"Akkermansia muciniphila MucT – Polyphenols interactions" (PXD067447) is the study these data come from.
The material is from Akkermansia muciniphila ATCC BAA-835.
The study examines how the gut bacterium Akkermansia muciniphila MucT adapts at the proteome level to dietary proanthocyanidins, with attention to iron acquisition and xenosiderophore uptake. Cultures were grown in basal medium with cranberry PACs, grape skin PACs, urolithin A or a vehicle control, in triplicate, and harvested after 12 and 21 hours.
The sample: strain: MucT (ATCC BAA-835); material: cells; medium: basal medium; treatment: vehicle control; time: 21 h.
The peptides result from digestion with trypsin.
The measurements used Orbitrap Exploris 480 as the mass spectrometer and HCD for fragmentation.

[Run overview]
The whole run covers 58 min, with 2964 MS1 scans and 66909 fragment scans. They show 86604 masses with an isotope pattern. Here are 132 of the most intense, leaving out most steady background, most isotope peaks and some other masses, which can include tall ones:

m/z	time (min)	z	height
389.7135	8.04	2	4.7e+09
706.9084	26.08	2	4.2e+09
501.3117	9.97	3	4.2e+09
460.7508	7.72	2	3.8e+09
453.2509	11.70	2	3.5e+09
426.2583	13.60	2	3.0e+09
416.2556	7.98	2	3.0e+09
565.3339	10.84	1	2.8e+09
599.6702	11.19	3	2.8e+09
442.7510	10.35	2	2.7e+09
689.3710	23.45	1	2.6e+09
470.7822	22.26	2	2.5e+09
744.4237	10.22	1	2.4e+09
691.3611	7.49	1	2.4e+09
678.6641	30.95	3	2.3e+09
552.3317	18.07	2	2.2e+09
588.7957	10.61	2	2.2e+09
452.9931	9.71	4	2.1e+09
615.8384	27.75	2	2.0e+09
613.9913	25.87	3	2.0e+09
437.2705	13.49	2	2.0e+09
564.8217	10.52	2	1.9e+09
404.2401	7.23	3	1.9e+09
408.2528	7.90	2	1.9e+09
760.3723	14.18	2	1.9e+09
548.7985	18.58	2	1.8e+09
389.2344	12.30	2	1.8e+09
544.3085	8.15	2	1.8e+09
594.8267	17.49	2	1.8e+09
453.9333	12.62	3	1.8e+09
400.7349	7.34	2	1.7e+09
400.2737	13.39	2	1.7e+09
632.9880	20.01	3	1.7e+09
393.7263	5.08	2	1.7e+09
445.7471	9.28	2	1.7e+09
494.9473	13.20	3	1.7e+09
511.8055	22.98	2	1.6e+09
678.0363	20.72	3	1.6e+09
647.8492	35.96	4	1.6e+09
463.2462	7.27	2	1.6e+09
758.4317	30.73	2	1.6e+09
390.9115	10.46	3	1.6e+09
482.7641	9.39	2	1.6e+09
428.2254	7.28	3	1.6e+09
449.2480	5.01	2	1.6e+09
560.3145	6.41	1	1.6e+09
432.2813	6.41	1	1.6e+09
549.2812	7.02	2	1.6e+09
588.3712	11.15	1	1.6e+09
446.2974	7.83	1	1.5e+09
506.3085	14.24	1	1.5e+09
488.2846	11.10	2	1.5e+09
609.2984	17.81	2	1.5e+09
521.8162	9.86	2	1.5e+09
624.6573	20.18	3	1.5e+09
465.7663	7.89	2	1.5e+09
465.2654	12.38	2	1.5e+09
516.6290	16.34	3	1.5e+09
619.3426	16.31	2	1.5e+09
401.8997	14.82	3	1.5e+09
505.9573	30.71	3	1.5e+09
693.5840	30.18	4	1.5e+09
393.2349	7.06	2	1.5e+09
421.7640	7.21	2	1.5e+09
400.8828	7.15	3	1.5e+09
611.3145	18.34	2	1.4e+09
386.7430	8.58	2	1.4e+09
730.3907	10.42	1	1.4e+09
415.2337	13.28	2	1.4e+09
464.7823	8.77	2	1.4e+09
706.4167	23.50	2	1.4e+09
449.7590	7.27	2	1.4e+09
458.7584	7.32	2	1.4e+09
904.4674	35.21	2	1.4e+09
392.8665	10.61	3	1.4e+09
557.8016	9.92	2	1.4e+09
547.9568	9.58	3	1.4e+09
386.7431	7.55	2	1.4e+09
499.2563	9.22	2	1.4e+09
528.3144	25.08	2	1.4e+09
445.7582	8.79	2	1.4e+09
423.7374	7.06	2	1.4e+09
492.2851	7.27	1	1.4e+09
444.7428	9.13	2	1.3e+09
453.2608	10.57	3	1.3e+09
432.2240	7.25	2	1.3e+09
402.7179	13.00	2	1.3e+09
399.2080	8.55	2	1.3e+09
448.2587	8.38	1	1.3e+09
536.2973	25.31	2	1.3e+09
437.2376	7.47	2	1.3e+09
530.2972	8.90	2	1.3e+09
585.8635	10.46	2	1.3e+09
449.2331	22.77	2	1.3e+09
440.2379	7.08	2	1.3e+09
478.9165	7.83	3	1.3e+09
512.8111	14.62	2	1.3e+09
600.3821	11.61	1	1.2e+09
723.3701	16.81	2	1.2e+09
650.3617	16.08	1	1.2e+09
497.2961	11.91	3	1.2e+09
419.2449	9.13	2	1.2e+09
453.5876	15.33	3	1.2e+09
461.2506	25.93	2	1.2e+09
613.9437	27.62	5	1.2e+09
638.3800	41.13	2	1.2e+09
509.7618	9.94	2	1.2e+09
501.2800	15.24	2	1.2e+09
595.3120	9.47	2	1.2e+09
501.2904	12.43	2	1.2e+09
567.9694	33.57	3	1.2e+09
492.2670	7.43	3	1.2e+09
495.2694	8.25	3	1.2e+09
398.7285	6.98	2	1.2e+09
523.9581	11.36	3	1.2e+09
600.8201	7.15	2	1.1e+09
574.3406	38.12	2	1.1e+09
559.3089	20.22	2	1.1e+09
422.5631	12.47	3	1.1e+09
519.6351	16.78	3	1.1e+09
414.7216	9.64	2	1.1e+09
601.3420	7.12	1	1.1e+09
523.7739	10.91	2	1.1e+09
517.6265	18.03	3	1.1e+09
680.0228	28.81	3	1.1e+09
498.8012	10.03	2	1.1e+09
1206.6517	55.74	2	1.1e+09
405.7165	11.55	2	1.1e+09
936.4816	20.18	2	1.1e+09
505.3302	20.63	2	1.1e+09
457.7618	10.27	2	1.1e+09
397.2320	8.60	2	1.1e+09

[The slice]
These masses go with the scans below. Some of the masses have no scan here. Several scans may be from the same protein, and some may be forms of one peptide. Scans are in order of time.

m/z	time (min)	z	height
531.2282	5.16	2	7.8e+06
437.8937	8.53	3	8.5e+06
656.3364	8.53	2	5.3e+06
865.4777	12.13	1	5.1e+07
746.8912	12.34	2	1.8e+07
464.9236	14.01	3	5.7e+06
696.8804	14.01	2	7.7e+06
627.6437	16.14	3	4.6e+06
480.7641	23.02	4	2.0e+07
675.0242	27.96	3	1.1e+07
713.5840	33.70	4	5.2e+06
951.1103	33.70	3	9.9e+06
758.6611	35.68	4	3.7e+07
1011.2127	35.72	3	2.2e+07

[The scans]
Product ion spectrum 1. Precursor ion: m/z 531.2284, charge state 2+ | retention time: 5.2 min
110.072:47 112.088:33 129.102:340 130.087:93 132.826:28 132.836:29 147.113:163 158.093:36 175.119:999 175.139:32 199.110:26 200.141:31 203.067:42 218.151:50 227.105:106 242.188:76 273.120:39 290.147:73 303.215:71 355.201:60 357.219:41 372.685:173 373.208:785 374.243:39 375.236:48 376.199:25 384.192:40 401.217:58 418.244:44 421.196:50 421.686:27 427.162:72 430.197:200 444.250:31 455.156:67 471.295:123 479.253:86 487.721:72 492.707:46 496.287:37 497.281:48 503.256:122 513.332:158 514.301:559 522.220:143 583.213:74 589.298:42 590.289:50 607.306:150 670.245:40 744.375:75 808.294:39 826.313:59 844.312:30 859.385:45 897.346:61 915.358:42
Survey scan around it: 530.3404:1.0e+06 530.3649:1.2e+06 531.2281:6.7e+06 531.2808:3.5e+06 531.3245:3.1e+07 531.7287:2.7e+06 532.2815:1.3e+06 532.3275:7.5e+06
Shortlist:
1. SDDHQSSSAK: 99%
Protein: Uncharacterized protein (Amuc_0513, B2UNY1)
Fragment annotation: 129.102 (y1-18), 430.197 (y8^2+), 372.685 (y7^2+), 147.113 (y1), 607.306 (y6), 522.220 (prec-18^2+), 130.087 (y1-17), 479.253 (y5), 744.375 (y7), 583.213 (b5), 427.162 (a4), 487.721 (y9^2+), 455.156 (b4), 897.346 (b9-18), 826.313 (b8-18), 218.151 (y2), 590.289 (y6-17), 421.196 (y8-18^2+), 110.072 (immonium H), 859.385 (y8), 203.067 (b2), 589.298 (y6-18), 915.358 (b9), 670.245 (b6), 200.141 (y2-18), 844.312 (b8), 421.686 (y8-17^2+)

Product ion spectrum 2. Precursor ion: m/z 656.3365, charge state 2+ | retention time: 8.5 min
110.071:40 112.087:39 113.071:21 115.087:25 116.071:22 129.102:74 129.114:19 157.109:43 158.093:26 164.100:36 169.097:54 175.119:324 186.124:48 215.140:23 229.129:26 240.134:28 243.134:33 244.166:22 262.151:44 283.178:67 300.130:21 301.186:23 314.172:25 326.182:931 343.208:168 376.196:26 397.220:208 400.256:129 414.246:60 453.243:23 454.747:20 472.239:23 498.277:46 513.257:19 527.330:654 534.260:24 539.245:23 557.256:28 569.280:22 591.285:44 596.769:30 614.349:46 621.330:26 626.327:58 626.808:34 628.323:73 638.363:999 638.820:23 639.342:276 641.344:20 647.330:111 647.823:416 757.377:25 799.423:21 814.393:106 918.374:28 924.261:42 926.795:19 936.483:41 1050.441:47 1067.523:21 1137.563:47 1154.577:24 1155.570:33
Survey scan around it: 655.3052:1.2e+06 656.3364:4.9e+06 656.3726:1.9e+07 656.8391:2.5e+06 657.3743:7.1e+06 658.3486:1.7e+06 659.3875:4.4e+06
Shortlist:
1. INNRGPFHSNR: 99%
Protein: Probable endolytic peptidoglycan transglycosylase RlpA (rlpA, B2UQM0)
Fragment annotation: 647.823 (prec-17^2+), 175.119 (y1), 647.330 (prec-18^2+), 814.393 (y7), 1137.563 (b10), 498.277 (b4), 591.285 (y10-17^2+), 157.109 (y1-18), 936.483 (b8), 110.071 (immonium H), 112.087 (immonium R-17), 376.196 (y3), 158.093 (y1-17), 757.377 (y6), 534.260 (y9-17^2+), 569.280 (b10^2+), 1067.523 (y9-17), 799.423 (b7), 129.114 (immonium R), 513.257 (y4)

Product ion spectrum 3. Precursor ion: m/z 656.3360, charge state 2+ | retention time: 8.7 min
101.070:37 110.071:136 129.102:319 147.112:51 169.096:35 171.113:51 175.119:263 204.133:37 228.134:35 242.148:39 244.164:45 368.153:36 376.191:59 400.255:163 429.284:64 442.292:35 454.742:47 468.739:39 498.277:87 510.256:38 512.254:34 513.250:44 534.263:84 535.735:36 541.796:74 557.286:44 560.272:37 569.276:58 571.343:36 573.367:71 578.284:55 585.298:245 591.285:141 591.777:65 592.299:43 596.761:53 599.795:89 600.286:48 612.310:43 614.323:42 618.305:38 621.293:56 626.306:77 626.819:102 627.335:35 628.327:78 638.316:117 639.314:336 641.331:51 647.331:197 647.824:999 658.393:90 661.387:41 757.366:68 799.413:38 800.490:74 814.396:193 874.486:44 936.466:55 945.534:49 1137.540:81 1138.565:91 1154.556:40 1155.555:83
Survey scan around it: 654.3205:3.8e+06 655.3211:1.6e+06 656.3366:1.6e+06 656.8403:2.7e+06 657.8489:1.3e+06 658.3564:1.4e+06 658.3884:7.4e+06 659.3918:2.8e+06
Same precursor as scan 2 and at about the same time. Shared peaks include scan 2's b8, b10, b10^2+, y1, y3, y4, y6 and y7.
Shortlist:
1. INNRGPFHSNR: 99%
Protein: Probable endolytic peptidoglycan transglycosylase RlpA (rlpA, B2UQM0)
Fragment annotation: 647.824 (prec-17^2+), 175.119 (y1), 647.331 (prec-18^2+), 814.396 (y7), 591.285 (y10-17^2+), 110.071 (immonium H), 599.795 (y10^2+), 498.277 (b4), 534.263 (y9-17^2+), 1137.540 (b10), 757.366 (y6), 376.191 (y3), 569.276 (b10^2+), 936.466 (b8), 513.250 (y4), 468.739 (b8^2+), 799.413 (b7), 560.272 (b10-18^2+), 228.134 (b2), 512.254 (b9^2+)

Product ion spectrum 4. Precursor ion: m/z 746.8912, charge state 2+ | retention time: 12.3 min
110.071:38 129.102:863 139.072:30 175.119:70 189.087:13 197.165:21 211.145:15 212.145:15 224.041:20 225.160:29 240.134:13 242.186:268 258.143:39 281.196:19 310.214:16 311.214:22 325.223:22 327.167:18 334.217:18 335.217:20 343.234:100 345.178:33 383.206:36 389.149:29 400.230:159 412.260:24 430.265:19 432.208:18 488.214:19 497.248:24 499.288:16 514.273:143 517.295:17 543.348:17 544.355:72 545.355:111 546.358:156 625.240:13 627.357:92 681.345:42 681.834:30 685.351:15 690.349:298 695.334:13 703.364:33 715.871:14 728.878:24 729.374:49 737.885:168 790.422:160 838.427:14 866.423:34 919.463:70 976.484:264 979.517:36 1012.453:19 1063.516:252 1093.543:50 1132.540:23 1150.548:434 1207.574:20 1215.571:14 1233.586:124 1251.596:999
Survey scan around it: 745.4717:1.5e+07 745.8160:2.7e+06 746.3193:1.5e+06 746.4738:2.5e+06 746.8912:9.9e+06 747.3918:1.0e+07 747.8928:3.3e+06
Shortlist:
1. LKTSSGEYINPQR: 99%
Protein: Probable endolytic peptidoglycan transglycosylase RlpA (rlpA, B2UQM0)
Fragment annotation: 1251.596 (y11), 1150.548 (y10), 690.349 (y12^2+), 242.186 (b2), 976.484 (y8), 1063.516 (y9), 737.885 (prec-18^2+), 790.422 (y6), 400.230 (y3), 514.273 (y4), 1233.586 (y11-18), 343.234 (b3), 627.357 (y5), 919.463 (y7), 175.119 (y1), 1093.543 (b10), 681.345 (y12-18^2+), 383.206 (y3-17), 979.517 (b9), 866.423 (b8), 703.364 (b7), 681.834 (y12-17^2+), 225.160 (b2-17), 412.260 (b4-18), 497.248 (y4-17), 1132.540 (y10-18), 325.223 (b3-18), 430.265 (b4), 517.295 (b5), 499.288 (b5-18), 685.351 (b7-18), 838.427 (a8), 189.087 (int(TS))

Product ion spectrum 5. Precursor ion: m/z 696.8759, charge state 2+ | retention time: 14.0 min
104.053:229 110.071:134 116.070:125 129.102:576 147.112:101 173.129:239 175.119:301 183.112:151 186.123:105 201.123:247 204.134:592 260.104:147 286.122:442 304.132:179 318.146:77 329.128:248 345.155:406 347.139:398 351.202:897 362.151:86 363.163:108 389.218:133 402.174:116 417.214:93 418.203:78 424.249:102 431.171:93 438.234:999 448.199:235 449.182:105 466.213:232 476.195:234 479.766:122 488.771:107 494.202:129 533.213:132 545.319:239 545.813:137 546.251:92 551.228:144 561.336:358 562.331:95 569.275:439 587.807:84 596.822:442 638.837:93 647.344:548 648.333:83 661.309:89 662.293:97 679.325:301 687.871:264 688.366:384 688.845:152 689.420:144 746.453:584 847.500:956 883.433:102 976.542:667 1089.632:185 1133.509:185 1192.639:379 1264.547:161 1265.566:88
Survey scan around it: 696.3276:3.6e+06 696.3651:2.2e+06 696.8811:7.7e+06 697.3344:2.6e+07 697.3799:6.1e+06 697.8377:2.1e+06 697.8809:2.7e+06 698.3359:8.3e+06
Shortlist:
1. VTCLETGKSTVVR: 90%
Protein: Probable endolytic peptidoglycan transglycosylase RlpA (rlpA, B2UQM0)
Fragment annotation: 847.500 (y8), 976.542 (y9), 746.453 (y7), 647.344 (y12^2+), 596.822 (y11^2+), 286.122 (b3-18), 688.366 (prec-17^2+), 1192.639 (y11), 561.336 (y5), 175.119 (y1), 687.871 (prec-18^2+), 201.123 (b2), 173.129 (a2), 545.319 (y10^2+), 1089.632 (y10), 304.132 (b3), 183.112 (b2-18), 689.420 (y6), 479.766 (y9-18^2+), 488.771 (y9^2+), 186.123 (int(GK)), 424.249 (y8^2+), 417.214 (b4), 638.837 (y12-17^2+), 546.251 (b5), 587.807 (y11-18^2+), 318.146 (int(TCL))

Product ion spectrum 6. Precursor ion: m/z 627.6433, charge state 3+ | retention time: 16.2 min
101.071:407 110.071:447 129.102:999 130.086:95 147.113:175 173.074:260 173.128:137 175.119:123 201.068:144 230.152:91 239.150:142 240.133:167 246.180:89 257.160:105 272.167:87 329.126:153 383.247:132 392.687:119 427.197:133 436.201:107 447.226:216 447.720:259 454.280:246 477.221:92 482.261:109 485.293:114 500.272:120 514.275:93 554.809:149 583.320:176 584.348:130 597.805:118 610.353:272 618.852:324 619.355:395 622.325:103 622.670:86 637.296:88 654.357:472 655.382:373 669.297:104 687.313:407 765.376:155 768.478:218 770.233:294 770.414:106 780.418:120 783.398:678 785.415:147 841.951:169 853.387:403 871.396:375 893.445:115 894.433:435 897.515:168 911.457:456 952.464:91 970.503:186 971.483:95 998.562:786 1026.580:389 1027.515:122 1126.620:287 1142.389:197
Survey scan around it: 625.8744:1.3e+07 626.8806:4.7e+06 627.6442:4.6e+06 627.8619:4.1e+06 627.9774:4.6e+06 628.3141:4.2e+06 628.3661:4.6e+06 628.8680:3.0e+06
Shortlist:
1. (+26)-CAQKTEPSVQEAEAHVK: 85%
Protein: Probable endolytic peptidoglycan transglycosylase RlpA (rlpA, B2UQM0)
Fragment annotation: 129.102 (y1-18), 783.398 (y7), 654.357 (y6), 911.457 (y8), 110.071 (immonium H), 894.433 (y8-17), 687.313 (b6), 101.071 (immonium Q), 853.387 (b8-18), 871.396 (b8), 173.074 (a2), 447.720 (y8-17^2+), 454.280 (y4), 447.226 (y8-18^2+), 583.320 (y5), 147.113 (y1), 329.126 (b3), 201.068 (b2), 427.197 (b8-18^2+), 392.687 (b7^2+), 597.805 (y11^2+), 893.445 (y8-18), 436.201 (b8^2+), 257.160 (int(QK)), 669.297 (b6-18), 130.086 (y1-17), 477.221 (b9-17^2+), 952.464 (b9-18), 230.152 (int(KT)), 246.180 (y2)

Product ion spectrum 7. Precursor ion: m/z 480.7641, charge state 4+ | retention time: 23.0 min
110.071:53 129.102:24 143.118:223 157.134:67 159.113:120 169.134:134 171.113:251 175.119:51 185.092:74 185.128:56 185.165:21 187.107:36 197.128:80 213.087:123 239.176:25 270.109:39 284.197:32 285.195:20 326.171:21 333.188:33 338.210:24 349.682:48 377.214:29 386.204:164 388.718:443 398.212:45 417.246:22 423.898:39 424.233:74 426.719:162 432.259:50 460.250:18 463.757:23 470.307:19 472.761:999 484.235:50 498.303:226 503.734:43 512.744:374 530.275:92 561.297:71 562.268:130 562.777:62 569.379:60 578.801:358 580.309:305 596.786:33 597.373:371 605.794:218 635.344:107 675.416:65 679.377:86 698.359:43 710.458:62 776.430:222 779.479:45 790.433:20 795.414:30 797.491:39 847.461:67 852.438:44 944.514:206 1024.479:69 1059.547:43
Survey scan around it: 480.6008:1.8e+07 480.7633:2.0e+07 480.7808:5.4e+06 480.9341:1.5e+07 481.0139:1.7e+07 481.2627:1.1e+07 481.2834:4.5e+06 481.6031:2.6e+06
Shortlist:
1. VRLEVISVGDGPHEVSAR: 99%
Protein: Probable endolytic peptidoglycan transglycosylase RlpA (rlpA, B2UQM0)
Fragment annotation: 512.744 (y10^2+), 597.373 (b5), 498.303 (b4), 605.794 (y12^2+), 426.719 (y8^2+), 562.268 (y11^2+), 561.297 (y5), 1024.479 (y10), 710.458 (b6), 569.379 (a5), 110.071 (immonium H), 175.119 (y1), 484.235 (y9^2+), 432.259 (y4), 349.682 (y6^2+), 398.212 (y7^2+), 779.479 (b7-18), 852.438 (y8), 503.734 (y10-18^2+), 698.359 (y6), 270.109 (int(DGP)), 797.491 (b7), 596.786 (y12-18^2+), 333.188 (y3), 795.414 (y7), 470.307 (a4)
Another precursor seems to contribute: AVLPDPGDLGKTTR, charge 3, m/z 480.60; its peaks: 171.113 (b2), 284.197 (b3), 377.214 (y3), 675.416 (y6), 847.461 (y8), 944.514 (y9), 1059.547 (y10)

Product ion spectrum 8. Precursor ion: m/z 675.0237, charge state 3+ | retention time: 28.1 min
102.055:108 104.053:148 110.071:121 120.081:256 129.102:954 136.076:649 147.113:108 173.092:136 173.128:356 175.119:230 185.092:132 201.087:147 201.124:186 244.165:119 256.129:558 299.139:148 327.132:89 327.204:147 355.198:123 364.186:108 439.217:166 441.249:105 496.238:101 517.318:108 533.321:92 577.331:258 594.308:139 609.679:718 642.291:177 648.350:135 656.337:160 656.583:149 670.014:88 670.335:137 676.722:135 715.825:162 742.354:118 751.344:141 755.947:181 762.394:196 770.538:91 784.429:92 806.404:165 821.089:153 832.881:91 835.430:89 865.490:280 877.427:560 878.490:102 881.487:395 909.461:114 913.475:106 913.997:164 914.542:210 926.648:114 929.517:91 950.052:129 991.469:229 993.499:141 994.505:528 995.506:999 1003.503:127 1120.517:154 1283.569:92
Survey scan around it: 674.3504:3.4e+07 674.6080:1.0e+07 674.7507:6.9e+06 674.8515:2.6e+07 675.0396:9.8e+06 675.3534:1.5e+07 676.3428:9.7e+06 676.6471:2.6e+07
Shortlist: no peptide assigned

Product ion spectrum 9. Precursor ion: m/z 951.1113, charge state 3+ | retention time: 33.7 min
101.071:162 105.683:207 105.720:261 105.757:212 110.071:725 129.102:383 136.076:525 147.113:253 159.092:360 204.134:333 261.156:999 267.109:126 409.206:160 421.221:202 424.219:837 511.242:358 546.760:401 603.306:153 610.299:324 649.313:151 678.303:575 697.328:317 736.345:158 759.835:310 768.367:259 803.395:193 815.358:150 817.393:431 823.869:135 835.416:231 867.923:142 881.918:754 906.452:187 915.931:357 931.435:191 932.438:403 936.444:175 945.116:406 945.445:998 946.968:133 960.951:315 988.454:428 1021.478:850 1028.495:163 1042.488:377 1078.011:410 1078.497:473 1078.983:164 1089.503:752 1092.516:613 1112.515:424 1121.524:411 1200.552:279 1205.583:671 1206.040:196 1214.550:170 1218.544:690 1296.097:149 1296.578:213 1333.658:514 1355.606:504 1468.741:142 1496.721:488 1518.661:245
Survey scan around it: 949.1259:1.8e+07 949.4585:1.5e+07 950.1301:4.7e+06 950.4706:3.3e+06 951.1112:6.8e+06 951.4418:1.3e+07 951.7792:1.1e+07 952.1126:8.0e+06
Shortlist:
1. RYTPMSVADALQYHETGYASWYGGK: 99%
Protein: Probable endolytic peptidoglycan transglycosylase RlpA (rlpA, B2UQM0)
Fragment annotation: 261.156 (y3), 945.445 (prec-17^3+), 1021.478 (b9), 424.219 (y4), 881.918 (b15^2+), 1089.503 (y10), 110.071 (immonium H), 1218.544 (y11), 1092.516 (b10), 678.303 (y12^2+), 136.076 (immonium Y), 1333.658 (b12), 1355.606 (y12), 1496.721 (b13), 817.393 (b14^2+), 988.454 (y9), 1112.515 (b20-18^2+), 1121.524 (b20^2+), 1078.011 (b19^2+), 945.116 (prec-18^3+), 932.438 (b16^2+), 546.760 (b10^2+), 129.102 (y1-18), 1042.488 (b18^2+), 159.092 (immonium W), 511.242 (b9^2+), 915.931 (y16^2+), 204.134 (y2), 610.299 (y5), 697.328 (y6), 960.951 (b17^2+), 759.835 (y13^2+), 768.367 (y7), 147.113 (y1), 1518.661 (y13), 835.416 (b7), 421.221 (b3), 1206.040 (b21-17^2+), 931.435 (y8), 906.452 (b8), 1214.550 (b21^2+), 101.071 (immonium Q), 409.206 (b7-18^2+), 736.345 (b6), 603.306 (b11^2+), 649.313 (b5), 815.358 (y14-17^2+), 1296.097 (b22^2+), 823.869 (y14^2+), 267.109 (int(HE))

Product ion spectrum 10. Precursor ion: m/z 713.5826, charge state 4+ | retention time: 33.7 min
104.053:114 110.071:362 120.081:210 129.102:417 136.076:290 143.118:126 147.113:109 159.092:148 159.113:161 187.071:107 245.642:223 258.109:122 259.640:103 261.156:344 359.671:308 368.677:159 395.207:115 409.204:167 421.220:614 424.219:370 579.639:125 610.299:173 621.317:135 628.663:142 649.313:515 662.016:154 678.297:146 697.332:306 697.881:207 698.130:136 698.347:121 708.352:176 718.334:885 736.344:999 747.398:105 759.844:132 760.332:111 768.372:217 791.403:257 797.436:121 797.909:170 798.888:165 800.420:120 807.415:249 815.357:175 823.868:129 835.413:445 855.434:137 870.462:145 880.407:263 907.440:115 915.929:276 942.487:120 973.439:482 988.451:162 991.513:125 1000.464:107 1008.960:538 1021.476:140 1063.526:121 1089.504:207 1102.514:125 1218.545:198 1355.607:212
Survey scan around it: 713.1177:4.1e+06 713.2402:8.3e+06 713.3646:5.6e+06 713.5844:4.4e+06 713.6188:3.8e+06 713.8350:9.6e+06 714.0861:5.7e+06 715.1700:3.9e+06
The same neutral mass as scan 9, at another charge and at about the same time. The peaks in common include scan 9's y6, y7, y9, y10, y11, y12, y14^2+ and y16^2+.
Shortlist:
1. RYTPMSVADALQYHETGYASWYGGK: 99%
Protein: Probable endolytic peptidoglycan transglycosylase RlpA (rlpA, B2UQM0)
Fragment annotation: 736.344 (b6), 718.334 (b6-18), 421.220 (b3), 1008.960 (y18^2+), 649.313 (b5), 973.439 (y17^2+), 835.413 (b7), 129.102 (y1-18), 424.219 (y4), 110.071 (immonium H), 261.156 (y3), 359.671 (b6-18^2+), 697.332 (y6), 136.076 (immonium Y), 915.929 (y16^2+), 880.407 (y15^2+), 807.415 (a7), 768.372 (y7), 1355.607 (y12), 1089.504 (y10), 1218.545 (y11), 708.352 (a6), 815.357 (y14-17^2+), 610.299 (y5), 409.204 (b7-18^2+), 988.451 (y9), 368.677 (b6^2+), 159.092 (immonium W), 1021.476 (b9), 621.317 (a5), 823.868 (y14^2+), 258.109 (int(ADA)), 104.053 (immonium M), 147.113 (y1), 187.071 (int(AD)), 259.640 (b4^2+)

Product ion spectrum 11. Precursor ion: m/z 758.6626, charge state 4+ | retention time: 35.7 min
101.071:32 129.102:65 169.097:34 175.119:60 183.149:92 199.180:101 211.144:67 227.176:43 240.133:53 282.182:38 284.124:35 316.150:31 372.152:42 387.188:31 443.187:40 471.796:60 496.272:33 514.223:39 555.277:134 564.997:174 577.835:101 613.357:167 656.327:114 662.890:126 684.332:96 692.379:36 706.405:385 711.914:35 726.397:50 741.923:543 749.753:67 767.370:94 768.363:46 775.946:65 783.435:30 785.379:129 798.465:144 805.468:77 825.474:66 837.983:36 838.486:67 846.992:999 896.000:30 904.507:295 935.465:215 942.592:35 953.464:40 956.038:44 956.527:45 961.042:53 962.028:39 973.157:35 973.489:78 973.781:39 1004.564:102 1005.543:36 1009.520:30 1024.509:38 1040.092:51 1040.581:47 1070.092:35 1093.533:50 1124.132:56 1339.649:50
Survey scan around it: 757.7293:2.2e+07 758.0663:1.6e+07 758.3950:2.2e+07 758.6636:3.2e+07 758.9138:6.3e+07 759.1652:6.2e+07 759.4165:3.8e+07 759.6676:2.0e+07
Shortlist:
1. AGQDAAGLTPAASLDPLASVAPDLVAKRAER: 99%
Protein: Uncharacterized protein (Amuc_0513, B2UNY1)
Fragment annotation: 846.992 (y16^2+), 741.923 (y14^2+), 706.405 (y13^2+), 904.507 (y17^2+), 935.465 (b11-18), 564.997 (y16^3+), 613.357 (y11^2+), 798.465 (y15^2+), 555.277 (int(PAASLD)), 785.379 (b9), 662.890 (y12^2+), 1004.564 (y19^2+), 577.835 (y10^2+), 684.332 (b8), 767.370 (b9-18), 183.149 (int(PL-28)), 838.486 (y16-17^2+), 749.753 (y22^3+), 211.144 (int(PL)), 175.119 (y1), 471.796 (y8^2+), 1124.132 (y22^2+), 961.042 (y18^2+), 240.133 (int(PAA)), 1040.092 (y20^2+), 1093.533 (b13-18), 1339.649 (b15), 1040.581 (y9-17), 372.152 (b4), 953.464 (b11), 443.187 (b5), 514.223 (b6), 282.182 (int(PLA)), 1024.509 (b12), 837.983 (y16-18^2+), 942.592 (y8), 284.124 (int(APD)), 169.097 (int(PA)), 101.071 (a2), 316.150 (int(SLD)), 387.188 (int(ASLD)), 783.435 (y23^3+), 896.000 (y17-17^2+)

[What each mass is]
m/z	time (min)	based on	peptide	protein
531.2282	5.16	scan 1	SDDHQSSSAK	Uncharacterized protein (B2UNY1)
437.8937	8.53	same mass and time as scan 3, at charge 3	INNRGPFHSNR	rlpA
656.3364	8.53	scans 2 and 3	INNRGPFHSNR	rlpA
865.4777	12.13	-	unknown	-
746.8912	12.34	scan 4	LKTSSGEYINPQR	rlpA
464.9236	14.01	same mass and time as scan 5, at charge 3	VTCLETGKSTVVR	rlpA
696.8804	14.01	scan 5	VTCLETGKSTVVR	rlpA
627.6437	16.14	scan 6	(+26)-CAQKTEPSVQEAEAHVK	rlpA
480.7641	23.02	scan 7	VRLEVISVGDGPHEVSAR	rlpA
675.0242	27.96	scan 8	unknown	-
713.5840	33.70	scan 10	RYTPMSVADALQYHETGYASWYGGK	rlpA
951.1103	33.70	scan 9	RYTPMSVADALQYHETGYASWYGGK	rlpA
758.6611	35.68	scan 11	AGQDAAGLTPAASLDPLASVAPDLVAKRAER	Uncharacterized protein (B2UNY1)
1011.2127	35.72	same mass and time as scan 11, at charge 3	AGQDAAGLTPAASLDPLASVAPDLVAKRAER	Uncharacterized protein (B2UNY1)

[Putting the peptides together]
- Scans 1 and 11: 2 peptides of Uncharacterized protein (Amuc_0513, B2UNY1). These scans cover residues 22-62 of its 733 residues.
- Scans 2, 3, 4, 5, 6, 7, 9 and 10: 6 peptides of Probable endolytic peptidoglycan transglycosylase RlpA (rlpA, B2UQM0). These scans cover residues 28-44, 54-78, 82-94, 111-134 and 156-173 of its 173 residues.